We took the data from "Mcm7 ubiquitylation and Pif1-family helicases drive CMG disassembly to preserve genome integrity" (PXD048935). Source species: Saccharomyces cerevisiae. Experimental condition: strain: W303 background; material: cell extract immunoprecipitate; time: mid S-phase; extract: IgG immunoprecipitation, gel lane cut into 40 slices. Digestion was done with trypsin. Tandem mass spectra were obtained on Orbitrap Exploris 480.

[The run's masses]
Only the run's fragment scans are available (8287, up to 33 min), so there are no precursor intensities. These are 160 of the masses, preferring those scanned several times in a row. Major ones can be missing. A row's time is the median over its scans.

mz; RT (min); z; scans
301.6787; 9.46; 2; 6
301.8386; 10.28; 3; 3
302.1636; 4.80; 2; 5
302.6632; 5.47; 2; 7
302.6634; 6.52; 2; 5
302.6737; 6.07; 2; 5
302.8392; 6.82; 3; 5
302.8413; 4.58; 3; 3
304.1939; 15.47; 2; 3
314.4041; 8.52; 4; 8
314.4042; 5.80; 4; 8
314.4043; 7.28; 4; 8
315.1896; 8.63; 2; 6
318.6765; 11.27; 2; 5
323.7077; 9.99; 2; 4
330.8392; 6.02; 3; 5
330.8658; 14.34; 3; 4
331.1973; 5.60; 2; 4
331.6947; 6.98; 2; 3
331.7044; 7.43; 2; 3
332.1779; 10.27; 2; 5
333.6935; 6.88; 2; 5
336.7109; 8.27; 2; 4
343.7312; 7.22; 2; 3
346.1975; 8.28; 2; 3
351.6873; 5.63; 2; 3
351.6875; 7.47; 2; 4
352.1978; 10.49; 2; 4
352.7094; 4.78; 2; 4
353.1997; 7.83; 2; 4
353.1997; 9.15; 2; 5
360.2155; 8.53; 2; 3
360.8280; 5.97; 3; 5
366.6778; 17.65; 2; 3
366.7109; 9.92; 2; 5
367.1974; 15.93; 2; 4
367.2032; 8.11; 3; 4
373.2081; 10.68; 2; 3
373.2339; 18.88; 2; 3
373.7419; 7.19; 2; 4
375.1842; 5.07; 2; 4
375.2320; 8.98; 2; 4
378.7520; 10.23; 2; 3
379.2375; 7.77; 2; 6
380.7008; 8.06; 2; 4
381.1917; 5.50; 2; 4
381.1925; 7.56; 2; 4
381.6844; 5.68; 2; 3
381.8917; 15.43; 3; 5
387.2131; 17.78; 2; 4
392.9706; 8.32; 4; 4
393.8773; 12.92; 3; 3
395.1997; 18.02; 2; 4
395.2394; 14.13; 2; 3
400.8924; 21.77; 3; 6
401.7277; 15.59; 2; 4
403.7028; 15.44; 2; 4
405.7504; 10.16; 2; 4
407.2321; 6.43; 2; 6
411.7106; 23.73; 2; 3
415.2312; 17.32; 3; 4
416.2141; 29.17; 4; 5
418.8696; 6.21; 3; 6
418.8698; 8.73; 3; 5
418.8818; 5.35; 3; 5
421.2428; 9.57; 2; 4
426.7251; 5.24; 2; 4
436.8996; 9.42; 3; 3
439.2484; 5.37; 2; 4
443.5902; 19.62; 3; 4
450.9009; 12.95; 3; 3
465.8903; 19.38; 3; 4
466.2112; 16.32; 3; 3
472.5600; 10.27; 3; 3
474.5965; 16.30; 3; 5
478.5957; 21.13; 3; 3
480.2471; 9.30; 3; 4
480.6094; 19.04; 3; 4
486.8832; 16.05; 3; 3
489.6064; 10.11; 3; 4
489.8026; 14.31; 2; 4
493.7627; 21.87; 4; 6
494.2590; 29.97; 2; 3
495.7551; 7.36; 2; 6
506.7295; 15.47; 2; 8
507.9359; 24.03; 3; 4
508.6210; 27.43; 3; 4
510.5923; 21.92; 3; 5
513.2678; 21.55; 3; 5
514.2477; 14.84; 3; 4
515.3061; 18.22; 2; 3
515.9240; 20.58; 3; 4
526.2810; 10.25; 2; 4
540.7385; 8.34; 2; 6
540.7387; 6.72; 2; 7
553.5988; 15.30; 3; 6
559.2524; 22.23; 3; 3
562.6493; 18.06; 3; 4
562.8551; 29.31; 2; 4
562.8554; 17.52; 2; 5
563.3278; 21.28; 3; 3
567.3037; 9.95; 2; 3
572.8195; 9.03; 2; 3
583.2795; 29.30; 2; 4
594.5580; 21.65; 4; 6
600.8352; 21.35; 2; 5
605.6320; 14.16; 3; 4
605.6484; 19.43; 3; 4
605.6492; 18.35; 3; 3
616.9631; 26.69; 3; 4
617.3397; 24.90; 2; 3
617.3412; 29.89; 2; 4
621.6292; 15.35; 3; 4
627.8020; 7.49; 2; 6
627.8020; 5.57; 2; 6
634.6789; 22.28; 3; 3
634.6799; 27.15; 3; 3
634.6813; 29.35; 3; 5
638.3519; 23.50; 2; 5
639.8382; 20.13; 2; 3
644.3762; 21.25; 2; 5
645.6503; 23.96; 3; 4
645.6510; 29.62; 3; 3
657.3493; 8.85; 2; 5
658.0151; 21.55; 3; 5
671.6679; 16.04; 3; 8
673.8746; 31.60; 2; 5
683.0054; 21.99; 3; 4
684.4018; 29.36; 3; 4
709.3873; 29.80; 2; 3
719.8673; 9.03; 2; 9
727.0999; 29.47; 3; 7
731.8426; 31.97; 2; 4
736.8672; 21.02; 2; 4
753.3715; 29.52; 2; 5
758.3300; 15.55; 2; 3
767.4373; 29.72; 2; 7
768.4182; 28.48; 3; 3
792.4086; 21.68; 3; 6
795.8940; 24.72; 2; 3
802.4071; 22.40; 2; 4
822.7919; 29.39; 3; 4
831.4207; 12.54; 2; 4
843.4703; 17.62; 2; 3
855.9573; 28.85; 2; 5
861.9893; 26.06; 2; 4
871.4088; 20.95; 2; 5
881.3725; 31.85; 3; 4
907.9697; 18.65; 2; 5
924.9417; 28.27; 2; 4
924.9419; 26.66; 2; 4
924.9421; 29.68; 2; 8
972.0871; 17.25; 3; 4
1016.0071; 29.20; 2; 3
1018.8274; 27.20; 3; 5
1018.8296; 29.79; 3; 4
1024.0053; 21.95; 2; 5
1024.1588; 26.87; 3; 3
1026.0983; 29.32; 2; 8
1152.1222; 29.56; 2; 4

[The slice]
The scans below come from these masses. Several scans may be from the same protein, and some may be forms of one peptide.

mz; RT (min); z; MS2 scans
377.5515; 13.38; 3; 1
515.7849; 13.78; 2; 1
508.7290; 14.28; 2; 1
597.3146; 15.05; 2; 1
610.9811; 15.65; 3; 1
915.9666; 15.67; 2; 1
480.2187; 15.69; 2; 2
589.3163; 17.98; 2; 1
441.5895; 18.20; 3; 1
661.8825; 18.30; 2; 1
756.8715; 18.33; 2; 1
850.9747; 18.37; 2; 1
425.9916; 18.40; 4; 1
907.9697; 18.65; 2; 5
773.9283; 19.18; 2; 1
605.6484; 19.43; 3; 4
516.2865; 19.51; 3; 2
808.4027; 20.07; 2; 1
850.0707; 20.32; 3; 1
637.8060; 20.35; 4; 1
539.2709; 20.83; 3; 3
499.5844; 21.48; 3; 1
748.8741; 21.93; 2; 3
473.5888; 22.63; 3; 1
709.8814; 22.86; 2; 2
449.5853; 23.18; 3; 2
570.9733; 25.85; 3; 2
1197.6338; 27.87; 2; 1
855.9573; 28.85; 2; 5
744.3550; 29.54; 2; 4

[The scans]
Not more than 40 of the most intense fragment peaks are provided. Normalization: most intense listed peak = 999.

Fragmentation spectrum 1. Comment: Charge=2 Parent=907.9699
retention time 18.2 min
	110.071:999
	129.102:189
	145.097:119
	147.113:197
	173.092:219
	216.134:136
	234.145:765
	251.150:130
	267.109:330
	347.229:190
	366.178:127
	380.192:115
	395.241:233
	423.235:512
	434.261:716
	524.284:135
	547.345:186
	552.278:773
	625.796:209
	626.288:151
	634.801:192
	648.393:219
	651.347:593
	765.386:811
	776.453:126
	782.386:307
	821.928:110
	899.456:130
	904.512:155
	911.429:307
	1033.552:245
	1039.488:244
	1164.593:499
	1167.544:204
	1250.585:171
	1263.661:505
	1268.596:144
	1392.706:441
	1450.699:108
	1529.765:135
Ranking:
* TAIHEVMEQQTISISK [99%]
Protein: DNA replication licensing factor MCM7 (MCM7, P38132)
Assignments:
  110.07 immonium H
  129.10 y(1)-H2O+
  145.10 a(2)+
  147.11 y(1)+
  173.09 b(2)+
  216.13 y(2)-H2O+
  234.15 y(2)+
  251.15 int IH
  267.11 int HE
  347.23 y(3)+
  366.18 int HEV
  380.19 int IHE
  395.24 a(4)+
  423.24 b(4)+
  434.26 y(4)+
  524.28 a(5)+
  547.35 y(5)+
  552.28 b(5)+
  625.80 b(11)-H2O++
  626.29 b(11)-NH3++
  634.80 b(11)++
  648.39 y(6)+
  651.35 b(6)+
  765.39 y(13)++
  776.45 y(7)+
  782.39 b(7)+
  821.93 y(14)++
  899.46 precursor-NH3++
  904.51 y(8)+
  911.43 b(8)+
  1033.55 y(9)+
  1039.49 b(9)+
  1164.59 y(10)+
  1167.54 b(10)+
  1250.59 b(11)-H2O+
  1263.66 y(11)+
  1268.60 b(11)+
  1392.71 y(12)+
  1450.70 b(13)-H2O+
  1529.77 y(13)+

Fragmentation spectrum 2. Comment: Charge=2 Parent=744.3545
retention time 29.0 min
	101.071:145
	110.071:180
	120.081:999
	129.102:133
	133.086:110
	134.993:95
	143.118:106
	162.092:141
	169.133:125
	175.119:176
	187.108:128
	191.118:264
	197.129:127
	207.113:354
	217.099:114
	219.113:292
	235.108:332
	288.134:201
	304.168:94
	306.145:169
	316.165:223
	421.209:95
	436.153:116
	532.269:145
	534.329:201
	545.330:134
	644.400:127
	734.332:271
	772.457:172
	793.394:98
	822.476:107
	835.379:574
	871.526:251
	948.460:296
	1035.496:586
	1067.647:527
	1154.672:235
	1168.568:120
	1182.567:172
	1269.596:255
Ranking:
* FASFSLTSDVEER [99%]
Protein: DNA replication licensing factor MCM7 (MCM7, P38132)
Assignments:
  120.08 immonium F
  175.12 y(1)+
  191.12 a(2)+
  207.11 int SF-CO
  217.10 int SF-H2O
  219.11 b(2)+
  235.11 int SF
  288.13 b(3)-H2O+
  306.15 b(3)+
  532.27 y(4)+
  734.33 y(6)+
  835.38 y(7)+
  948.46 y(8)+
  1035.50 y(9)+
  1182.57 y(10)+
  1269.60 y(11)+

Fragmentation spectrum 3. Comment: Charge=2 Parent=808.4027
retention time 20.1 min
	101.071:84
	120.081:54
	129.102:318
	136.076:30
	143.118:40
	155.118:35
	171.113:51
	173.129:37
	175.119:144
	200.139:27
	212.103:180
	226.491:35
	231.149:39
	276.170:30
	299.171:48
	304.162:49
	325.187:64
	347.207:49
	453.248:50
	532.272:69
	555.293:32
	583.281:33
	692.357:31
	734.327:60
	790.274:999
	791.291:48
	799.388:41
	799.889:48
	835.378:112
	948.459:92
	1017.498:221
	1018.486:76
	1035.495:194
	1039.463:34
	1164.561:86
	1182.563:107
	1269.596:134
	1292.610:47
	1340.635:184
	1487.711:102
Relative to scan 2, the neutral mass is about 128.10 Da heavier. Recurring here: that scan's y(1)+, y(4)+, y(6)+, y(7)+, y(8)+, y(9)+, y(10)+ and y(11)+. Moved by the same mass: that scan's b(2)+ to 347.21 (b(3)+ here).
Ranking:
* KFASFSLTSDVEER [99%]
Protein: DNA replication licensing factor MCM7 (MCM7, P38132)
Assignments:
  120.08 immonium F
  175.12 y(1)+
  276.17 b(2)+
  304.16 y(2)+
  347.21 b(3)+
  532.27 y(4)+
  734.33 y(6)+
  799.39 precursor-H2O++
  799.89 precursor-NH3++
  835.38 y(7)+
  948.46 y(8)+
  1035.50 y(9)+
  1164.56 y(10)-H2O+
  1182.56 y(10)+
  1269.60 y(11)+
  1340.64 y(12)+
  1487.71 y(13)+

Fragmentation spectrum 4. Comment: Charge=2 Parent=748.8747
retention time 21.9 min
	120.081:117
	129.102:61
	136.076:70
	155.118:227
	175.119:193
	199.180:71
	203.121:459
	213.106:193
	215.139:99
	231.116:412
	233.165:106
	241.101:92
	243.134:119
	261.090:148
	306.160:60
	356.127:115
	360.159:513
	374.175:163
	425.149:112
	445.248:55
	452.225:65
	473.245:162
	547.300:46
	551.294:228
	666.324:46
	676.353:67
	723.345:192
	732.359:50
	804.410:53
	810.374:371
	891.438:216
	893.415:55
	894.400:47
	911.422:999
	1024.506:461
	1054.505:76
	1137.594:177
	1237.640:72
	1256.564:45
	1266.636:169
Ranking:
* VMELITSGDVYNR [99%]
Protein: DNA replication licensing factor MCM7 (MCM7, P38132)
Assignments:
  136.08 immonium Y
  175.12 y(1)+
  203.12 a(2)+
  213.11 b(2)-H2O+
  215.14 int IT
  231.12 b(2)+
  243.13 int EL
  261.09 int ME
  360.16 b(3)+
  374.18 int MEL
  445.25 a(4)+
  452.23 y(3)+
  473.25 b(4)+
  551.29 y(4)+
  666.32 y(5)+
  723.35 y(6)+
  810.37 y(7)+
  893.42 y(8)-H2O+
  894.40 y(8)-NH3+
  911.42 y(8)+
  1024.51 y(9)+
  1137.59 y(10)+
  1266.64 y(11)+

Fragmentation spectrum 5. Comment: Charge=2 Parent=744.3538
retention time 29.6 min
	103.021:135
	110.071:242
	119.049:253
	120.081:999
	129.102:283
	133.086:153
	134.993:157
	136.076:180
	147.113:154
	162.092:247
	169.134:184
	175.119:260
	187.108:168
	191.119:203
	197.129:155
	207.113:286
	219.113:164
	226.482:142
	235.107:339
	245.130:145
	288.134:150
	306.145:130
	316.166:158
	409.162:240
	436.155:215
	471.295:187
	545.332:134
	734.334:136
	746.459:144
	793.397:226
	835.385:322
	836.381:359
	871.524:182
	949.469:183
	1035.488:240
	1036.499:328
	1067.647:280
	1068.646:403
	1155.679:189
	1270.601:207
Same precursor as scan 2. The peaks in common include that scan's b(2)+, b(3)+, y(1)+, y(6)+, y(7)+ and y(9)+.
Ranking:
* FASFSLTSDVEER [99%]
Protein: DNA replication licensing factor MCM7 (MCM7, P38132)
Assignments:
  120.08 immonium F
  175.12 y(1)+
  191.12 a(2)+
  219.11 b(2)+
  288.13 b(3)-H2O+
  306.15 b(3)+
  734.33 y(6)+
  835.39 y(7)+
  1035.49 y(9)+

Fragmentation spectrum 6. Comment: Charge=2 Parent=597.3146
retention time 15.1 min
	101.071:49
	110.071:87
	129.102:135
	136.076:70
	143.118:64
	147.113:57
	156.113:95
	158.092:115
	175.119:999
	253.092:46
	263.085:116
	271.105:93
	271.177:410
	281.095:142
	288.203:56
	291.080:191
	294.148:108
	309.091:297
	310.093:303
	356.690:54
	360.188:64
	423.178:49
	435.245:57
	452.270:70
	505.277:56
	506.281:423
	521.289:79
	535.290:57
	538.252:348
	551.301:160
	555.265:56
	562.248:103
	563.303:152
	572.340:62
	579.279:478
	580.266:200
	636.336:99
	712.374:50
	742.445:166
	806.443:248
Ranking:
* GSSGVGLTAAVM[Oxidation]K [90%]
Protein: DNA replication licensing factor MCM7 (MCM7, P38132)
Assignments:
  129.10 y(1)-H2O+
  147.11 y(1)+
  271.11 b(4)-H2O+
  294.15 y(2)+
  535.29 y(5)+
  572.34 y(6)-CH4SO+
  636.34 y(6)+
  742.45 y(8)-CH4SO+
  806.44 y(8)+

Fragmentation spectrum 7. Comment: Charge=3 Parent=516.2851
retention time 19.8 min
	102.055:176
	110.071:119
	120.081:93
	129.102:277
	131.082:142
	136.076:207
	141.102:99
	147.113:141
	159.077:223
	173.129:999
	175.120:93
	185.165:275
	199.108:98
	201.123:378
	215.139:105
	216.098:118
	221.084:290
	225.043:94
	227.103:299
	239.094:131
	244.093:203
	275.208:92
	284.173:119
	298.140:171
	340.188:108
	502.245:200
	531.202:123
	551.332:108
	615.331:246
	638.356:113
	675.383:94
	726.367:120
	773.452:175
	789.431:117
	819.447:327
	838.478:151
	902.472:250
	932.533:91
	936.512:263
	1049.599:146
Ranking:
* SIAPEIYGNLDVKK [99%]
Protein: DNA replication licensing factor MCM7 (MCM7, P38132)
Assignments:
  102.06 immonium E
  129.10 y(1)-H2O+
  136.08 immonium Y
  147.11 y(1)+
  173.13 a(2)+
  201.12 b(2)+
  275.21 y(2)+
  298.14 int APE
  340.19 int PEI
  638.36 y(11)++
  773.45 y(7)+
  936.51 y(8)+
  1049.60 y(9)+
Further peaks fit a co-eluting peptide: TGENEISSLLAM[Oxidation]HK, charge 3, m/z 515.92; its peaks: b(2)+ 159.08, y(2)+ 284.17, y(4)+ 502.25, b(5)+ 531.20, y(5)+ 615.33, y(8)+ 902.47

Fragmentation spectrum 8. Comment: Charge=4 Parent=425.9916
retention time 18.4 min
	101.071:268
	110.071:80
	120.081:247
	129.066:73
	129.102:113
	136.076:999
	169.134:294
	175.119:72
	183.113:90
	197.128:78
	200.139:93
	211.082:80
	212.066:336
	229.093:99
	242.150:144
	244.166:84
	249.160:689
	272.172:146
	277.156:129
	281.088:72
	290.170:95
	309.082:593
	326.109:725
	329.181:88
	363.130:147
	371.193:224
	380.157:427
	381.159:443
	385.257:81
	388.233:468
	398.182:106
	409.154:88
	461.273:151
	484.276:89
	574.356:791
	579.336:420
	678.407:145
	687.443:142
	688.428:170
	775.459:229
Ranking:
* IQELSQQVPVGHIPR [99%]
Protein: DNA replication licensing factor MCM7 (MCM7, P38132)
Assignments:
  101.07 immonium Q
  110.07 immonium H
  175.12 y(1)+
  242.15 b(2)+
  272.17 y(2)+
  290.17 y(5)++
  329.18 int LSQ
  371.19 b(3)+
  385.26 y(3)+
  388.23 y(7)++
  484.28 b(4)+
  579.34 y(5)+
  678.41 y(6)+
  775.46 y(7)+

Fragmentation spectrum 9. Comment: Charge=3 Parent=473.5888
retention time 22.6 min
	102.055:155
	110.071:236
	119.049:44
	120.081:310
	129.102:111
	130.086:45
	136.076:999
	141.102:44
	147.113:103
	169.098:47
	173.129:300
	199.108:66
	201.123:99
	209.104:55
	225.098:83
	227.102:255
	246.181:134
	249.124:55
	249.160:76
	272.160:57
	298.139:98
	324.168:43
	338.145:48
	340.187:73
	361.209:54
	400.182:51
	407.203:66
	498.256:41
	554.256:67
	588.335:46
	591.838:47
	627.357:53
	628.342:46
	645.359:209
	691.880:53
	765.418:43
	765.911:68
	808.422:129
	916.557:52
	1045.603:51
Relative to scan 7, the neutral mass is about 128.09 Da lighter. Recurring here: scan 7's b(2)+ and y(1)+. Shifted by that mass: that scan's y(7)+ to 645.36 (y(6)+ here), y(8)+ to 808.42 (y(7)+ here).
Ranking:
* SIAPEIYGNLDVK [99%]
Protein: DNA replication licensing factor MCM7 (MCM7, P38132)
Assignments:
  102.06 immonium E
  129.10 y(1)-H2O+
  130.09 y(1)-NH3+
  136.08 immonium Y
  141.10 int AP-CO
  147.11 y(1)+
  169.10 int AP
  173.13 a(2)+
  199.11 int PE-CO
  201.12 b(2)+
  227.10 int PE
  246.18 y(2)+
  272.16 b(3)+
  298.14 int APE
  340.19 int PEI
  361.21 y(3)+
  400.18 int GNLD
  498.26 b(5)+
  588.34 y(5)+
  645.36 y(6)+
  808.42 y(7)+

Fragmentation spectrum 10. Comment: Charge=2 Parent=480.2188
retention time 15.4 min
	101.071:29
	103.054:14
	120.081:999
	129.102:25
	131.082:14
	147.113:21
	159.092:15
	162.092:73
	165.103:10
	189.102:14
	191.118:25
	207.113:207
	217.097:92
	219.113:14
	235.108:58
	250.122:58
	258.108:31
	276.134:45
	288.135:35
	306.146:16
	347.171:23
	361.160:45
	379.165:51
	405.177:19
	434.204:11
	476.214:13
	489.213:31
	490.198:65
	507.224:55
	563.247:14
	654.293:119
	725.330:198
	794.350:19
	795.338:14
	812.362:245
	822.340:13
Ranking:
* FSAFQECK [99%]
Protein: DNA replication licensing factor MCM7 (MCM7, P38132)
Assignments:
  101.07 immonium Q
  120.08 immonium F
  129.10 y(1)-H2O+
  147.11 y(1)+
  191.12 int AF-CO
  207.11 a(2)+
  217.10 b(2)-H2O+
  219.11 int AF
  235.11 b(2)+
  250.12 y(2)+
  258.11 int QE
  276.13 int FQ
  288.14 b(3)-H2O+
  306.15 b(3)+
  347.17 int AFQ
  379.17 y(3)+
  405.18 int FQE
  434.20 int SAFQ
  476.21 int AFQE
  489.21 y(4)-H2O+
  490.20 y(4)-NH3+
  507.22 y(4)+
  654.29 y(5)+
  725.33 y(6)+
  794.35 y(7)-H2O+
  795.34 y(7)-NH3+
  812.36 y(7)+

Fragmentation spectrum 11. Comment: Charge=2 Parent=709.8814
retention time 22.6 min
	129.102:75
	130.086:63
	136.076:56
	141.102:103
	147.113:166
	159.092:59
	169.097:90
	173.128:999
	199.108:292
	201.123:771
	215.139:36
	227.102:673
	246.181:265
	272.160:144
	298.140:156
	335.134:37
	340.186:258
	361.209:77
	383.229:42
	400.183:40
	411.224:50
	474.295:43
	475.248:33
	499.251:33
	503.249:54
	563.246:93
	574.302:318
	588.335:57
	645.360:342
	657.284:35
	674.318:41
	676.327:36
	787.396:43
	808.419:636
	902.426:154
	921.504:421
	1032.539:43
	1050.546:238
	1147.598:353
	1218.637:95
Same neutral mass as scan 9, in a different charge state and at about the same time. Recurring here: scan 9's b(2)+, b(3)+, y(1)+, y(2)+, y(3)+, y(5)+, y(6)+ and y(7)+.
Ranking:
* SIAPEIYGNLDVK [99%]
Protein: DNA replication licensing factor MCM7 (MCM7, P38132)
Assignments:
  129.10 y(1)-H2O+
  130.09 y(1)-NH3+
  136.08 immonium Y
  141.10 int AP-CO
  147.11 y(1)+
  169.10 int AP
  173.13 a(2)+
  199.11 int PE-CO
  201.12 b(2)+
  227.10 int PE
  246.18 y(2)+
  272.16 b(3)+
  298.14 int APE
  335.13 int YGN
  340.19 int PEI
  361.21 y(3)+
  400.18 int GNLD
  411.22 int IAPE
  474.30 y(4)+
  503.25 int PEIY
  574.30 y(10)++
  588.34 y(5)+
  645.36 y(6)+
  674.32 int PEIYGN
  808.42 y(7)+
  921.50 y(8)+
  1032.54 y(9)-H2O+
  1050.55 y(9)+
  1147.60 y(10)+
  1218.64 y(11)+

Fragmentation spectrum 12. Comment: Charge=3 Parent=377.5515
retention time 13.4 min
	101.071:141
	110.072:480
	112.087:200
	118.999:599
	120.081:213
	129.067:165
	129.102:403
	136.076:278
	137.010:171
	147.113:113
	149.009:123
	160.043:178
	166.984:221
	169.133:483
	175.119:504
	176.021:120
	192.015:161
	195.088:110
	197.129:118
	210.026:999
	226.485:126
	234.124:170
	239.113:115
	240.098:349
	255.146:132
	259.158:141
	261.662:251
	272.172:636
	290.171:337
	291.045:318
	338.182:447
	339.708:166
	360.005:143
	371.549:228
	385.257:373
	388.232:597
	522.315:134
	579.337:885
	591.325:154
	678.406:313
Relative to scan 8, this peptide measures about 570.30 Da lighter. The peaks in common include that scan's y(1)+, y(2)+, y(3)+, y(5)+, y(5)++, y(6)+ and y(7)++.
Ranking:
* QQVPVGHIPR [99%]
Protein: DNA replication licensing factor MCM7 (MCM7, P38132)
Assignments:
  101.07 a(1)+
  110.07 immonium H
  112.09 immonium R-NH3
  169.13 int VP-CO
  175.12 y(1)+
  195.09 int GH
  197.13 int VP
  239.11 b(2)-H2O+
  240.10 b(2)-NH3+
  255.15 y(2)-NH3+
  259.16 y(7)+++
  261.66 y(4)++
  272.17 y(2)+
  290.17 y(5)++
  338.18 b(3)-H2O+
  339.71 y(6)++
  371.55 precursor-H2O+++
  385.26 y(3)+
  388.23 y(7)++
  522.32 y(4)+
  579.34 y(5)+
  591.33 b(6)-H2O+
  678.41 y(6)+

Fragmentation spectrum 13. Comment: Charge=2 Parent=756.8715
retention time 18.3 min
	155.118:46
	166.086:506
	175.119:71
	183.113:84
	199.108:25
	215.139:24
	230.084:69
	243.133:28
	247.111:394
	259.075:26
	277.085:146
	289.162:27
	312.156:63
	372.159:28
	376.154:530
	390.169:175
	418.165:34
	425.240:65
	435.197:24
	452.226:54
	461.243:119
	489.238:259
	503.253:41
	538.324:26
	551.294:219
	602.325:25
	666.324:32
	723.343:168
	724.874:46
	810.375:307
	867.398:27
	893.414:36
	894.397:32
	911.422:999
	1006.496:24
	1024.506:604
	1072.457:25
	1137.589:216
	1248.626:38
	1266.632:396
Relative to scan 4, the neutral mass is about 15.99 Da heavier. The peaks in common include scan 4's y(4)+, y(5)+, y(6)+, y(7)+, y(8)+, y(9)+, y(10)+ and y(11)+. Moved by the same mass: that scan's b(2)+ to 247.11, b(3)+ to 376.15, b(4)+ to 489.24.
Ranking:
* VM[Oxidation]ELITSGDVYNR [99%]
Protein: DNA replication licensing factor MCM7 (MCM7, P38132)
Assignments:
  175.12 y(1)+
  183.11 b(2)-CH4SO+
  215.14 int IT
  243.13 int EL
  247.11 b(2)+
  259.08 int M[Oxidation]E-H2O
  277.09 int M[Oxidation]E
  289.16 y(2)+
  312.16 b(3)-CH4SO+
  372.16 int M[Oxidation]EL-H2O
  376.15 b(3)+
  390.17 int M[Oxidation]EL
  425.24 b(4)-CH4SO+
  435.20 y(3)-NH3+
  452.23 y(3)+
  461.24 a(4)+
  489.24 b(4)+
  503.25 int M[Oxidation]ELI
  538.32 b(5)-CH4SO+
  551.29 y(4)+
  602.33 b(5)+
  666.32 y(5)+
  723.34 y(6)+
  724.87 precursor-CH4SO++
  810.38 y(7)+
  893.41 y(8)-H2O+
  894.40 y(8)-NH3+
  911.42 y(8)+
  1006.50 y(9)-H2O+
  1024.51 y(9)+
  1137.59 y(10)+
  1248.63 y(11)-H2O+
  1266.63 y(11)+

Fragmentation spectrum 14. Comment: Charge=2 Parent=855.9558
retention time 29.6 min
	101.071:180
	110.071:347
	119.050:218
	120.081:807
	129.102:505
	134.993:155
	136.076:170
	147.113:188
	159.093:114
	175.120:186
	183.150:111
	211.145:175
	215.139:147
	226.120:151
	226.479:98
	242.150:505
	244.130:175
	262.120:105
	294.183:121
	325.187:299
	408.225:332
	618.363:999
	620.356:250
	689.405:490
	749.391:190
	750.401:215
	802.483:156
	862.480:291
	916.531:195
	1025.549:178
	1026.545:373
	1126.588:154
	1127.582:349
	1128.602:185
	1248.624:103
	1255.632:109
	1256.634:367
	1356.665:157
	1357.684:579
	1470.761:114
Ranking:
* AGLLTETYLEAQFVR [99%]
Protein: DNA replication licensing factor MCM7 (MCM7, P38132)
Assignments:
  101.07 a(2)+
  120.08 immonium F
  136.08 immonium Y
  175.12 y(1)+
  242.15 b(3)+
  620.36 y(5)+
  749.39 y(6)+
  862.48 y(7)+
  1025.55 y(8)+
  1126.59 y(9)+
  1255.63 y(10)+
  1356.67 y(11)+

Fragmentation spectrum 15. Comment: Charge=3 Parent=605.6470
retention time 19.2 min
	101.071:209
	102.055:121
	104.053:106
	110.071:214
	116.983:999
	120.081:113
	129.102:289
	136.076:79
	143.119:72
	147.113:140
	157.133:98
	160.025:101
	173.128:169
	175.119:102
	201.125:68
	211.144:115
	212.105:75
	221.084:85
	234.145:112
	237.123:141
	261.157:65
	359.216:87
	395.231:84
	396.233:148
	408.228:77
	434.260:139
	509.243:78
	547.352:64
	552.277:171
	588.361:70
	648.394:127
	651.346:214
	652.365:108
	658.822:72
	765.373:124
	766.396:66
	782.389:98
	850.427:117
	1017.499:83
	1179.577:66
Same neutral mass as scan 1, at another charge. Shared peaks include that scan's b(5)+, b(6)+, b(7)+, y(1)+, y(2)+, y(4)+, y(5)+ and y(6)+.
Ranking:
* TAIHEVMEQQTISISK [99%]
Protein: DNA replication licensing factor MCM7 (MCM7, P38132)
Assignments:
  101.07 immonium Q
  102.06 immonium E
  104.05 immonium M
  110.07 immonium H
  129.10 y(1)-H2O+
  147.11 y(1)+
  234.15 y(2)+
  434.26 y(4)+
  547.35 y(5)+
  552.28 b(5)+
  648.39 y(6)+
  651.35 b(6)+
  782.39 b(7)+

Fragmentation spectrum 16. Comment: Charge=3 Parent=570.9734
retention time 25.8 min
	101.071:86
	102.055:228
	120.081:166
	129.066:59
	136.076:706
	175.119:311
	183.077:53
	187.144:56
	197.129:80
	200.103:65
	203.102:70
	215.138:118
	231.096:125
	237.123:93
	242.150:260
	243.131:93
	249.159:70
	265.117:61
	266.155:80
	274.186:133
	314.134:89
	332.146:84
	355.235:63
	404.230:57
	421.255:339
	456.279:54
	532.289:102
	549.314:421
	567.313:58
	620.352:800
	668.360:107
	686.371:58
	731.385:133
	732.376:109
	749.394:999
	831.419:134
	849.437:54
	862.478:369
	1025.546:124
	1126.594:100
The same neutral mass as scan 14, at another charge, but 4 min earlier. Shared peaks include scan 14's b(3)+, y(1)+, y(5)+, y(6)+, y(7)+, y(8)+ and y(9)+.
Ranking:
* AGLLTETYLEAQFVR [99%]
Protein: DNA replication licensing factor MCM7 (MCM7, P38132)
Assignments:
  101.07 a(2)+
  102.06 immonium E
  120.08 immonium F
  129.07 b(2)+
  136.08 immonium Y
  175.12 y(1)+
  187.14 int LT-CO
  197.13 int LT-H2O
  200.10 int AQ
  203.10 int TE-CO
  215.14 int LT
  231.10 int TE
  237.12 int TY-CO
  242.15 b(3)+
  265.12 int TY
  274.19 y(2)+
  314.13 int TET-H2O
  332.15 int TET
  355.24 b(4)+
  404.23 y(3)-NH3+
  421.26 y(3)+
  456.28 b(5)+
  532.29 y(4)-NH3+
  549.31 y(4)+
  567.31 b(6)-H2O+
  620.35 y(5)+
  668.36 b(7)-H2O+
  686.37 b(7)+
  731.39 y(6)-H2O+
  749.39 y(6)+
  831.42 b(8)-H2O+
  849.44 b(8)+
  862.48 y(7)+
  1025.55 y(8)+
  1126.59 y(9)+

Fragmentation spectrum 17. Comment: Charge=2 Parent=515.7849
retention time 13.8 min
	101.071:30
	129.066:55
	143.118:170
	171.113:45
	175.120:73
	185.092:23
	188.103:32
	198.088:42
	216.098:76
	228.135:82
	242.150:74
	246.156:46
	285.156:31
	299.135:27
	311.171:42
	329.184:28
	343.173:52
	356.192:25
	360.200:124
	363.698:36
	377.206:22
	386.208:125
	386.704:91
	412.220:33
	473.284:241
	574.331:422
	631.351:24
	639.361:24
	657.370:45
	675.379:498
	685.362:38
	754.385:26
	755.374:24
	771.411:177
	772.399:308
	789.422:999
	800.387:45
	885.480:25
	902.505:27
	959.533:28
Ranking:
* AGINTTLNAR [99%]
Protein: DNA replication licensing factor MCM7 (MCM7, P38132)
Assignments:
  101.07 a(2)+
  129.07 b(2)+
  143.12 int GI-CO
  171.11 int GI
  175.12 y(1)+
  188.10 int NT-CO
  198.09 int NT-H2O
  216.10 int NT
  228.14 int IN
  242.15 b(3)+
  246.16 y(2)+
  285.16 int GIN
  311.17 int INT-H2O
  329.18 int INT
  343.17 y(3)-NH3+
  356.19 b(4)+
  360.20 y(3)+
  386.21 y(7)-H2O++
  386.70 y(7)-NH3++
  473.28 y(4)+
  574.33 y(5)+
  657.37 y(6)-H2O+
  675.38 y(6)+
  771.41 y(7)-H2O+
  772.40 y(7)-NH3+
  789.42 y(7)+
  885.48 y(8)-NH3+
  902.51 y(8)+
  959.53 y(9)+

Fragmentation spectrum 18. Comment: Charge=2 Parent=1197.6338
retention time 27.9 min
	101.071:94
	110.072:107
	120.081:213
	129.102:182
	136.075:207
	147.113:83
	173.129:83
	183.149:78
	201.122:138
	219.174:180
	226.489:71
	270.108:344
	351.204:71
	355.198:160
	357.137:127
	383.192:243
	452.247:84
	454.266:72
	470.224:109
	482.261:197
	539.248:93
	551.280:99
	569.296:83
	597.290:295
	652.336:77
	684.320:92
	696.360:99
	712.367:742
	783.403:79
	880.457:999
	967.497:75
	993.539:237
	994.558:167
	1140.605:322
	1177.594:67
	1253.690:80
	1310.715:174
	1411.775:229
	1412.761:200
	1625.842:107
Ranking:
* SLSPGDIVDVTGIFLPAPYTGFK [99%]
Protein: DNA replication licensing factor MCM7 (MCM7, P38132)
Assignments:
  120.08 immonium F
  129.10 y(1)-H2O+
  136.08 immonium Y
  147.11 y(1)+
  173.13 a(2)+
  201.12 b(2)+
  270.11 int PGD
  351.20 y(3)+
  355.20 int LSPG
  383.19 int PGDI
  452.25 y(4)+
  482.26 int PGDIV
  539.25 b(6)-H2O+
  597.29 int PGDIVD
  652.34 b(7)-H2O+
  712.37 y(6)+
  783.40 y(7)+
  880.46 y(8)+
  993.54 y(9)+
  1140.61 y(10)+
  1253.69 y(11)+
  1310.72 y(12)+
  1411.78 y(13)+
  1625.84 y(15)+

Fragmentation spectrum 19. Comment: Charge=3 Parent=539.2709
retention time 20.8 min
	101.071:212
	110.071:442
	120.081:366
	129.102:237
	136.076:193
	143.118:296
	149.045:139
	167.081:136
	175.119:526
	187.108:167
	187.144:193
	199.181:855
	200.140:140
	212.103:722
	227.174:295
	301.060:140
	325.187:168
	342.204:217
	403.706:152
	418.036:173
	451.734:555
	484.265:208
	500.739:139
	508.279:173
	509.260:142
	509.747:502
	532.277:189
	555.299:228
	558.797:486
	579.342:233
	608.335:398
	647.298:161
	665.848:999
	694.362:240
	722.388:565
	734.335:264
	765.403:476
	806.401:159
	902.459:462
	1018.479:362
The same neutral mass as scan 3, in a different charge state. Shared peaks include scan 3's y(1)+, y(4)+ and y(6)+.
Ranking:
* KFASFSLTSDVEER [90%]
Protein: DNA replication licensing factor MCM7 (MCM7, P38132)
Assignments:
  120.08 immonium F
  175.12 y(1)+
  509.75 y(9)-NH3++
  532.28 y(4)+
  647.30 y(5)+
  734.34 y(6)+
  1018.48 y(9)-NH3+

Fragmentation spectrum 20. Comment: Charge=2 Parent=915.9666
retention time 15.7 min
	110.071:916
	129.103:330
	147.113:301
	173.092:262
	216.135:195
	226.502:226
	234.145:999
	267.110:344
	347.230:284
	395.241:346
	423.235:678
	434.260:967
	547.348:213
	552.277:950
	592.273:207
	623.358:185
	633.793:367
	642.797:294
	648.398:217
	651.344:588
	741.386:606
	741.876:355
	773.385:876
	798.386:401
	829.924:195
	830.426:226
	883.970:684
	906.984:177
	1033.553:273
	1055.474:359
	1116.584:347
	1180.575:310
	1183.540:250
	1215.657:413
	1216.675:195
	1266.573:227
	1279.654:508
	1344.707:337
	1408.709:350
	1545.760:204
Against scan 1, the neutral mass is about 15.99 Da heavier. Shared peaks include scan 1's b(6)+, y(1)+, y(2)+, y(3)+, y(4)+, y(5)+, y(6)+ and y(9)+. Shifted by that mass, divided by the ion's charge: that scan's b(7)+ to 798.39, b(9)+ to 1055.47, b(10)+ to 1183.54, b(11)++ to 642.80, y(10)+ to 1180.58.
Ranking:
* TAIHEVM[Oxidation]EQQTISISK [99%]
Protein: DNA replication licensing factor MCM7 (MCM7, P38132)
Assignments:
  110.07 immonium H
  129.10 y(1)-H2O+
  147.11 y(1)+
  173.09 b(2)+
  216.14 y(2)-H2O+
  234.15 y(2)+
  267.11 int HE
  347.23 y(3)+
  395.24 a(4)+
  423.24 b(4)+
  434.26 y(4)+
  547.35 y(5)+
  552.28 b(5)+
  592.27 b(10)++
  633.79 b(11)-H2O++
  642.80 b(11)++
  648.40 y(6)+
  651.34 b(6)+
  741.39 y(13)-CH4SO++
  773.39 y(13)++
  798.39 b(7)+
  829.92 y(14)++
  830.43 y(14)++ M+1
  883.97 precursor-CH4SO++
  1033.55 y(9)+
  1055.47 b(9)+
  1116.58 y(10)-CH4SO+
  1180.58 y(10)+
  1183.54 b(10)+
  1215.66 y(11)-CH4SO+
  1266.57 b(11)-H2O+
  1279.65 y(11)+
  1344.71 y(12)-CH4SO+
  1408.71 y(12)+
  1545.76 y(13)+

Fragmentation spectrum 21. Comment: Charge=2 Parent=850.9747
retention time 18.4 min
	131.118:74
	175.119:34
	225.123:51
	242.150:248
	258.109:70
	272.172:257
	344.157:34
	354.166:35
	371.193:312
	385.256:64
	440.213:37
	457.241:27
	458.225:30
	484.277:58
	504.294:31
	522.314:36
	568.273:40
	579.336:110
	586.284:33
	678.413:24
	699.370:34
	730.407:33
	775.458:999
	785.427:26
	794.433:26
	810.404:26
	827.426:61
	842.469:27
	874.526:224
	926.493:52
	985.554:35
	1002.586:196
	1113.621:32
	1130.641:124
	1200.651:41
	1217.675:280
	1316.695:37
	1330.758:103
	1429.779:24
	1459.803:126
Same neutral mass as scan 8, at another charge and at about the same time. The peaks in common include that scan's b(2)+, b(3)+, b(4)+, y(1)+, y(2)+, y(3)+, y(5)+ and y(7)+.
Ranking:
* IQELSQQVPVGHIPR [99%]
Protein: DNA replication licensing factor MCM7 (MCM7, P38132)
Assignments:
  175.12 y(1)+
  225.12 b(2)-NH3+
  242.15 b(2)+
  258.11 int QE
  272.17 y(2)+
  344.16 int SQQ
  354.17 b(3)-NH3+
  371.19 b(3)+
  385.26 y(3)+
  457.24 int LSQQ
  458.23 int QELS
  484.28 b(4)+
  504.29 int PVGHI
  522.31 y(4)+
  579.34 y(5)+
  699.37 b(6)+
  730.41 y(13)++
  775.46 y(7)+
  785.43 y(14)-H2O++
  794.43 y(14)++
  810.40 b(7)-NH3+
  827.43 b(7)+
  842.47 precursor-NH3++
  874.53 y(8)+
  926.49 b(8)+
  985.55 y(9)-NH3+
  1002.59 y(9)+
  1113.62 y(10)-NH3+
  1130.64 y(10)+
  1200.65 y(11)-NH3+
  1217.68 y(11)+
  1316.70 b(12)+
  1330.76 y(12)+
  1429.78 b(13)+
  1459.80 y(13)+

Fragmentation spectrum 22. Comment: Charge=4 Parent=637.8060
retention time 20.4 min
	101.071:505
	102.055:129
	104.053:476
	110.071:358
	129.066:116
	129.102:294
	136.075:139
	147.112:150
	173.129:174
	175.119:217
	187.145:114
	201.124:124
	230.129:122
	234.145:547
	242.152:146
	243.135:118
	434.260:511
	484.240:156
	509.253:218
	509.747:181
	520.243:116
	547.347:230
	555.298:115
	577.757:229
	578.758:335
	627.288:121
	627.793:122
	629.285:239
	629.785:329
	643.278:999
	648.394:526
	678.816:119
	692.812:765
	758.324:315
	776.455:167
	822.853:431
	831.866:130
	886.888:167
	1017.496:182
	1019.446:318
Compared with scan 1, this peptide measures about 733.27 Da heavier. Shared peaks include that scan's y(1)+, y(2)+, y(4)+, y(5)+, y(6)+ and y(7)+.
Ranking:
* MDESDRTAIHEVMEQQTISISK [99%]
Protein: DNA replication licensing factor MCM7 (MCM7, P38132)
Assignments:
  101.07 immonium Q
  102.06 immonium E
  104.05 immonium M
  110.07 immonium H
  129.10 y(1)-H2O+
  147.11 y(1)+
  173.13 int IS-CO
  201.12 int IS
  234.15 y(2)+
  434.26 y(4)+
  547.35 y(5)+
  578.76 b(10)++
  643.28 b(11)++
  648.39 y(6)+
  692.81 b(12)++
  758.32 b(13)++
  776.46 y(7)+
  822.85 b(14)++
  886.89 b(15)++
  1019.45 b(9)+

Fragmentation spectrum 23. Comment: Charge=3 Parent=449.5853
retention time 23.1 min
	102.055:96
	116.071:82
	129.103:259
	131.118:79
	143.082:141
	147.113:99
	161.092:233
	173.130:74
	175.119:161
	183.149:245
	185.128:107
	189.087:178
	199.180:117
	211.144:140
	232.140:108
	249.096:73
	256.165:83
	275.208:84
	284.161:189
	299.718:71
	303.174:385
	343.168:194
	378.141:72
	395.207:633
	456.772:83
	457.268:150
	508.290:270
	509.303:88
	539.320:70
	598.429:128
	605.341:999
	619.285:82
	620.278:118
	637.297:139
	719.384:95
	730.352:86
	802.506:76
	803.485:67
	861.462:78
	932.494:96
Ranking:
* TSILAAANPLYGR [99%]
Protein: DNA replication licensing factor MCM7 (MCM7, P38132)
Assignments:
  143.08 int AA
  161.09 a(2)+
  175.12 y(1)+
  183.15 int PL-CO
  185.13 int LA
  189.09 b(2)+
  211.14 int PL
  232.14 y(2)+
  256.17 int LAA
  284.16 b(3)-H2O+
  303.17 y(5)++
  395.21 y(3)+
  508.29 y(4)+
  539.32 b(6)-H2O+
  605.34 y(5)+
  719.38 y(6)+
  861.46 y(8)+
  932.49 y(9)+

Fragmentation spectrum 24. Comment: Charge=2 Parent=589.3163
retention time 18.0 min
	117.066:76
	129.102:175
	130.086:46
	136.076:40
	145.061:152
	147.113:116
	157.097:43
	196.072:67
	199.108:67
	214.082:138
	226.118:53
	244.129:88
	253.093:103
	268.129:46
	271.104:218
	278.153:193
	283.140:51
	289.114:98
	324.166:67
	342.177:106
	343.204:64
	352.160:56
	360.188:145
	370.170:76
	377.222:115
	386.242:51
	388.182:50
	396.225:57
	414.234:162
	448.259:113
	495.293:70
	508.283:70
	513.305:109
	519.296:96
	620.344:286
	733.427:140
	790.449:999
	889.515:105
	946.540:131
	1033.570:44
Relative to scan 6, the neutral mass is about 16.00 Da lighter. The peaks in common include that scan's y(1)+. Shifted by that mass: scan 6's y(2)+ to 278.15, y(5)+ to 519.30, y(6)+ to 620.34, y(8)+ to 790.45.
Ranking:
* GSSGVGLTAAVMK [99%]
Protein: DNA replication licensing factor MCM7 (MCM7, P38132)
Assignments:
  117.07 a(2)+
  129.10 y(1)-H2O+
  130.09 y(1)-NH3+
  145.06 b(2)+
  147.11 y(1)+
  157.10 int GV
  214.08 b(3)-H2O+
  226.12 int SGV-H2O
  244.13 int SGV
  271.10 b(4)-H2O+
  278.15 y(2)+
  289.11 b(4)+
  360.19 a(5)+
  370.17 b(5)-H2O+
  377.22 y(3)+
  388.18 b(5)+
  448.26 y(4)+
  508.28 y(11)-H2O++
  519.30 y(5)+
  620.34 y(6)+
  733.43 y(7)+
  790.45 y(8)+
  889.52 y(9)+
  946.54 y(10)+
  1033.57 y(11)+

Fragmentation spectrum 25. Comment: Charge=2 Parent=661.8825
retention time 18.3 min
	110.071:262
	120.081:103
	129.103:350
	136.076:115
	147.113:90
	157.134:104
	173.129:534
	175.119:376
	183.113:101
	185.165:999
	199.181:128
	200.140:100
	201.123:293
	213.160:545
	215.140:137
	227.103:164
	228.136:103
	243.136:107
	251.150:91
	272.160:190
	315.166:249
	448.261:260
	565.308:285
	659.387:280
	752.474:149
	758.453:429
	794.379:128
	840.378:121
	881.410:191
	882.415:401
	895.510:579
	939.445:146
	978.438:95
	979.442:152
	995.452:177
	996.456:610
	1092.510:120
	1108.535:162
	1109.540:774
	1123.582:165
Ranking:
* SLNIHVNGTLVR [99%]
Protein: DNA replication licensing factor MCM7 (MCM7, P38132)
Assignments:
  110.07 immonium H
  173.13 a(2)+
  175.12 y(1)+
  183.11 b(2)-H2O+
  201.12 b(2)+
  272.16 int GTL
  315.17 b(3)+
  448.26 y(8)++
  565.31 b(5)+
  659.39 y(6)+
  758.45 y(7)+
  895.51 y(8)+

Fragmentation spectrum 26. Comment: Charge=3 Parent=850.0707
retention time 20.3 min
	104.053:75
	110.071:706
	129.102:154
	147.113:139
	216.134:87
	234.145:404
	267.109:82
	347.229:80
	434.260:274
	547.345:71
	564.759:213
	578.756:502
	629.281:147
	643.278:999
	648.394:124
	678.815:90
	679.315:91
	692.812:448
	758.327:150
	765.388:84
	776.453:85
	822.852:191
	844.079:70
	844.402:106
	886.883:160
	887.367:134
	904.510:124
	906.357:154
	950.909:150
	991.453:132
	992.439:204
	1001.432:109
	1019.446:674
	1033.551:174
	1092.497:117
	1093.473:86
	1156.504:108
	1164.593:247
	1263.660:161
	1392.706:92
The same neutral mass as scan 22, in a different charge state and at about the same time. Shared peaks include that scan's b(14)++, b(15)++, y(1)+, y(2)+, y(4)+, y(5)+, y(6)+ and y(7)+.
Ranking:
* MDESDRTAIHEVMEQQTISISK [99%]
Protein: DNA replication licensing factor MCM7 (MCM7, P38132)
Assignments:
  104.05 immonium M
  110.07 immonium H
  129.10 y(1)-H2O+
  147.11 y(1)+
  216.13 y(2)-H2O+
  234.15 y(2)+
  267.11 int HE
  347.23 y(3)+
  434.26 y(4)+
  547.35 y(5)+
  578.76 b(10)++
  643.28 b(11)++
  648.39 y(6)+
  692.81 b(12)++
  758.33 b(13)++
  765.39 y(13)++
  776.45 y(7)+
  822.85 b(14)++
  844.40 precursor-NH3+++
  886.88 b(15)++
  904.51 y(8)+
  906.36 b(8)+
  950.91 b(16)++
  991.45 a(9)+
  992.44 b(17)-H2O++
  1001.43 b(17)++
  1019.45 b(9)+
  1033.55 y(9)+
  1092.50 b(19)-H2O++
  1156.50 b(10)+
  1164.59 y(10)+
  1263.66 y(11)+
  1392.71 y(12)+

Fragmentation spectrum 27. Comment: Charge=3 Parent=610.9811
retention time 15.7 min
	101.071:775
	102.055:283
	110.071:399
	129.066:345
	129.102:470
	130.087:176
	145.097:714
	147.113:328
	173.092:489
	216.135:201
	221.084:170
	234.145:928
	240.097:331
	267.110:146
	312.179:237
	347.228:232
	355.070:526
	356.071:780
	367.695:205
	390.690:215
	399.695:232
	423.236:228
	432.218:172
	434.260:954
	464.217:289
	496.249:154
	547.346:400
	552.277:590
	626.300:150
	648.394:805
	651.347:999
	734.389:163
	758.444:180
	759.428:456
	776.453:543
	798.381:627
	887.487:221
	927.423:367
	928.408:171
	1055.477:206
Same neutral mass as scan 20, in a different charge state and at about the same time. Shared peaks include that scan's b(7)+, b(9)+, y(1)+, y(2)+, y(3)+, y(4)+, y(5)+ and y(6)+.
Ranking:
* TAIHEVM[Oxidation]EQQTISISK [99%]
Protein: DNA replication licensing factor MCM7 (MCM7, P38132)
Assignments:
  101.07 immonium Q
  102.06 immonium E
  110.07 immonium H
  129.10 y(1)-H2O+
  130.09 y(1)-NH3+
  145.10 a(2)+
  147.11 y(1)+
  173.09 b(2)+
  216.14 y(2)-H2O+
  234.15 y(2)+
  267.11 int HE
  347.23 y(3)+
  390.69 b(7)-H2O++
  399.70 b(7)++
  423.24 b(4)+
  434.26 y(4)+
  464.22 b(8)++
  547.35 y(5)+
  552.28 b(5)+
  648.39 y(6)+
  651.35 b(6)+
  758.44 y(7)-H2O+
  759.43 y(7)-NH3+
  776.45 y(7)+
  798.38 b(7)+
  887.49 y(8)-NH3+
  927.42 b(8)+
  1055.48 b(9)+

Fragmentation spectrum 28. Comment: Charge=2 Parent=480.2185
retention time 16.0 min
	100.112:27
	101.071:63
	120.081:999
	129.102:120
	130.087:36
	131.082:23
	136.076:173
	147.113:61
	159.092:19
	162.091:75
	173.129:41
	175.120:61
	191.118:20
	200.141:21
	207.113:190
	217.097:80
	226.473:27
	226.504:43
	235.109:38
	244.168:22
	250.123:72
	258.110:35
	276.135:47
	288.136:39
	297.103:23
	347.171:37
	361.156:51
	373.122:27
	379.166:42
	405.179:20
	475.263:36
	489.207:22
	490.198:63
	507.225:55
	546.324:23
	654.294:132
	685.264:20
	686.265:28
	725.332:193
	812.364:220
Same precursor as scan 10. Shared peaks include scan 10's b(2)+, y(1)+, y(2)+, y(3)+, y(4)+, y(5)+, y(6)+ and y(7)+.
Ranking:
* FSAFQECK [99%]
Protein: DNA replication licensing factor MCM7 (MCM7, P38132)
Assignments:
  101.07 immonium Q
  120.08 immonium F
  129.10 y(1)-H2O+
  130.09 y(1)-NH3+
  147.11 y(1)+
  207.11 a(2)+
  217.10 b(2)-H2O+
  235.11 b(2)+
  250.12 y(2)+
  258.11 int QE
  276.14 int FQ
  288.14 b(3)-H2O+
  347.17 int AFQ
  361.16 y(3)-H2O+
  379.17 y(3)+
  405.18 int FQE
  490.20 y(4)-NH3+
  507.23 y(4)+
  654.29 y(5)+
  725.33 y(6)+
  812.36 y(7)+

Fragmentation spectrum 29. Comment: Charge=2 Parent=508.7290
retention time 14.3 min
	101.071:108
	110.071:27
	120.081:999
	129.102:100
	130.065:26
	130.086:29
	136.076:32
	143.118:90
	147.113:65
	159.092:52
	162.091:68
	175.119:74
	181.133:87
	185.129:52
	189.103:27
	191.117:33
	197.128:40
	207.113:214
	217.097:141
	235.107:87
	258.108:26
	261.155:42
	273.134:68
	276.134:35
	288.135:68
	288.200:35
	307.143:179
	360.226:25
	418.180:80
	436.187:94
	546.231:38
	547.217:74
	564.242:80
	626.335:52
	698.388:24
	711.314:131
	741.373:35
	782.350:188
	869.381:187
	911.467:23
Compared with scan 10, the neutral mass is about 57.02 Da heavier. The peaks in common include scan 10's b(2)+ and y(1)+. Moved by the same mass: that scan's y(2)+ to 307.14, y(3)+ to 436.19, y(4)+ to 564.24, y(5)+ to 711.31, y(6)+ to 782.35.
Ranking:
* FSAFQEC[Carbamidomethyl]K [99%]
Protein: DNA replication licensing factor MCM7 (MCM7, P38132)
Assignments:
  101.07 immonium Q
  120.08 immonium F
  129.10 y(1)-H2O+
  130.09 y(1)-NH3+
  147.11 y(1)+
  207.11 a(2)+
  217.10 b(2)-H2O+
  235.11 b(2)+
  258.11 int QE
  276.13 int FQ
  288.14 b(3)-H2O+
  307.14 y(2)+
  418.18 y(3)-H2O+
  436.19 y(3)+
  546.23 y(4)-H2O+
  547.22 y(4)-NH3+
  564.24 y(4)+
  711.31 y(5)+
  782.35 y(6)+
  869.38 y(7)+

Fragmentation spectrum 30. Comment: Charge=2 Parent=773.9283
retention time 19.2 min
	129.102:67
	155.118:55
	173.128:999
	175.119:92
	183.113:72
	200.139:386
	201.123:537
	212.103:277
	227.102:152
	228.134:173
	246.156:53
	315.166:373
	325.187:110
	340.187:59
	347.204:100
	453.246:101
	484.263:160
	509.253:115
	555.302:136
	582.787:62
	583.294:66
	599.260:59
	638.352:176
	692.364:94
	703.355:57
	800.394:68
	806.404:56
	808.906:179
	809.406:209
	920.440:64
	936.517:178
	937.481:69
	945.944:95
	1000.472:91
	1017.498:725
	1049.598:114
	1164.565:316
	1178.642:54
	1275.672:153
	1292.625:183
The same neutral mass as scan 7, in a different charge state. The peaks in common include scan 7's b(2)+, y(8)+, y(9)+ and y(11)++.
Ranking:
* SIAPEIYGNLDVKK [90%]
Protein: DNA replication licensing factor MCM7 (MCM7, P38132)
Assignments:
  129.10 y(1)-H2O+
  173.13 a(2)+
  183.11 b(2)-H2O+
  201.12 b(2)+
  340.19 int PEI
  638.35 y(11)++
  692.36 b(13)-NH3++
  936.52 y(8)+
  1049.60 y(9)+
  1178.64 y(10)+

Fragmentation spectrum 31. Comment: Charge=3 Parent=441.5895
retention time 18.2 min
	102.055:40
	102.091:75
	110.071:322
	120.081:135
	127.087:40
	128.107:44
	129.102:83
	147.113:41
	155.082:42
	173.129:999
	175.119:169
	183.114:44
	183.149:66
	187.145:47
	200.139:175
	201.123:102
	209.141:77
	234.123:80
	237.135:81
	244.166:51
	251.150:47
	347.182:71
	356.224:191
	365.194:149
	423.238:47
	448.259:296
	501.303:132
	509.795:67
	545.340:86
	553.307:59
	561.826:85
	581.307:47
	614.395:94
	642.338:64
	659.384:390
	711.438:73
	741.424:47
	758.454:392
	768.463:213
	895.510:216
Same neutral mass as scan 25, in a different charge state and at about the same time. Shared peaks include scan 25's b(2)+, y(1)+, y(6)+, y(7)+, y(8)+ and y(8)++.
Ranking:
* SLNIHVNGTLVR [99%]
Protein: DNA replication licensing factor MCM7 (MCM7, P38132)
Assignments:
  110.07 immonium H
  173.13 a(2)+
  175.12 y(1)+
  183.11 b(2)-H2O+
  201.12 b(2)+
  209.14 int HV-CO
  237.14 int HV
  251.15 int IH
  365.19 int NIH
  448.26 y(8)++
  545.34 y(5)+
  553.31 y(10)-NH3++
  561.83 y(10)++
  659.38 y(6)+
  741.42 y(7)-NH3+
  758.45 y(7)+
  895.51 y(8)+

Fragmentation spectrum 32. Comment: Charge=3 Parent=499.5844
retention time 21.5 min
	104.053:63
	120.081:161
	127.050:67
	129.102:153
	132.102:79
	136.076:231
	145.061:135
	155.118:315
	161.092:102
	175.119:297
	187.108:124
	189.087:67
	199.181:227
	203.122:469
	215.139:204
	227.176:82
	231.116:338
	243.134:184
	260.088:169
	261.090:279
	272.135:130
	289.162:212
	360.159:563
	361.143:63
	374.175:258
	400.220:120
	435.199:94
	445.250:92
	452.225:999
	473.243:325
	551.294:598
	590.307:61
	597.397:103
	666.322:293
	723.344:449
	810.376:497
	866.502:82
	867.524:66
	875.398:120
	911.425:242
Same neutral mass as scan 4, in a different charge state and at about the same time. The peaks in common include scan 4's b(4)+, y(1)+, y(3)+, y(4)+, y(5)+, y(6)+, y(7)+ and y(8)+.
Ranking:
* VMELITSGDVYNR [99%]
Protein: DNA replication licensing factor MCM7 (MCM7, P38132)
Assignments:
  104.05 immonium M
  127.05 int SG-H2O
  136.08 immonium Y
  145.06 int SG
  161.09 int TS-CO
  175.12 y(1)+
  189.09 int TS
  199.18 int LI-CO
  203.12 a(2)+
  215.14 int IT
  227.18 int LI
  231.12 b(2)+
  243.13 int EL
  260.09 int SGD
  261.09 int ME
  272.14 y(2)-NH3+
  289.16 y(2)+
  360.16 b(3)+
  374.18 int MEL
  435.20 y(3)-NH3+
  445.25 a(4)+
  452.23 y(3)+
  473.24 b(4)+
  551.29 y(4)+
  666.32 y(5)+
  723.34 y(6)+
  810.38 y(7)+
  911.43 y(8)+

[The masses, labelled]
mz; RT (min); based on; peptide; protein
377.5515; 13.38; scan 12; QQVPVGHIPR; MCM7
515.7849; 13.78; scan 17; AGINTTLNAR; MCM7
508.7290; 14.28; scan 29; FSAFQEC[Carbamidomethyl]K; MCM7
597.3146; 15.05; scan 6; GSSGVGLTAAVM[Oxidation]K; MCM7
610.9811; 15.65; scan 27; TAIHEVM[Oxidation]EQQTISISK; MCM7
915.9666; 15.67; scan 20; TAIHEVM[Oxidation]EQQTISISK; MCM7
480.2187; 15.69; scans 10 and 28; FSAFQECK; MCM7
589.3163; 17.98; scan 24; GSSGVGLTAAVMK; MCM7
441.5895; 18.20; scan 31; SLNIHVNGTLVR; MCM7
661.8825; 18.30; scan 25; SLNIHVNGTLVR; MCM7
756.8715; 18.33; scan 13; VM[Oxidation]ELITSGDVYNR; MCM7
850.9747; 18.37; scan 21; IQELSQQVPVGHIPR; MCM7
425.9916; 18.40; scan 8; IQELSQQVPVGHIPR; MCM7
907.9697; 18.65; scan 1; TAIHEVMEQQTISISK; MCM7
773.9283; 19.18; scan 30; SIAPEIYGNLDVKK; MCM7
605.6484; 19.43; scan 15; TAIHEVMEQQTISISK; MCM7
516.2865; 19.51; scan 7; SIAPEIYGNLDVKK; MCM7
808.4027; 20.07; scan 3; KFASFSLTSDVEER; MCM7
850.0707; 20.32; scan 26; MDESDRTAIHEVMEQQTISISK; MCM7
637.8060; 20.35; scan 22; MDESDRTAIHEVMEQQTISISK; MCM7
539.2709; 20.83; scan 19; KFASFSLTSDVEER; MCM7
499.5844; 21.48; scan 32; VMELITSGDVYNR; MCM7
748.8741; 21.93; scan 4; VMELITSGDVYNR; MCM7
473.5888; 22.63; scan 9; SIAPEIYGNLDVK; MCM7
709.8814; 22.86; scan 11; SIAPEIYGNLDVK; MCM7
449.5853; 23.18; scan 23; TSILAAANPLYGR; MCM7
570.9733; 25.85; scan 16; AGLLTETYLEAQFVR; MCM7
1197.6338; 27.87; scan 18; SLSPGDIVDVTGIFLPAPYTGFK; MCM7
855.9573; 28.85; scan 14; AGLLTETYLEAQFVR; MCM7
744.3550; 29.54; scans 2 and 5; FASFSLTSDVEER; MCM7

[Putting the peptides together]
- Scans 1, 2, 3, 4, 5, 6, 7, 8, 9, 10, 11, 12, 13, 14, 15, 16, 17, 18, 19, 20, 21, 22, 23, 24, 25, 26, 27, 28, 29, 30, 31 and 32: 16 peptides of DNA replication licensing factor MCM7 (MCM7, P38132). These scans cover residues 307-364, 368-382, 387-413, 417-430, 487-499 and 529-573 of its 845 residues.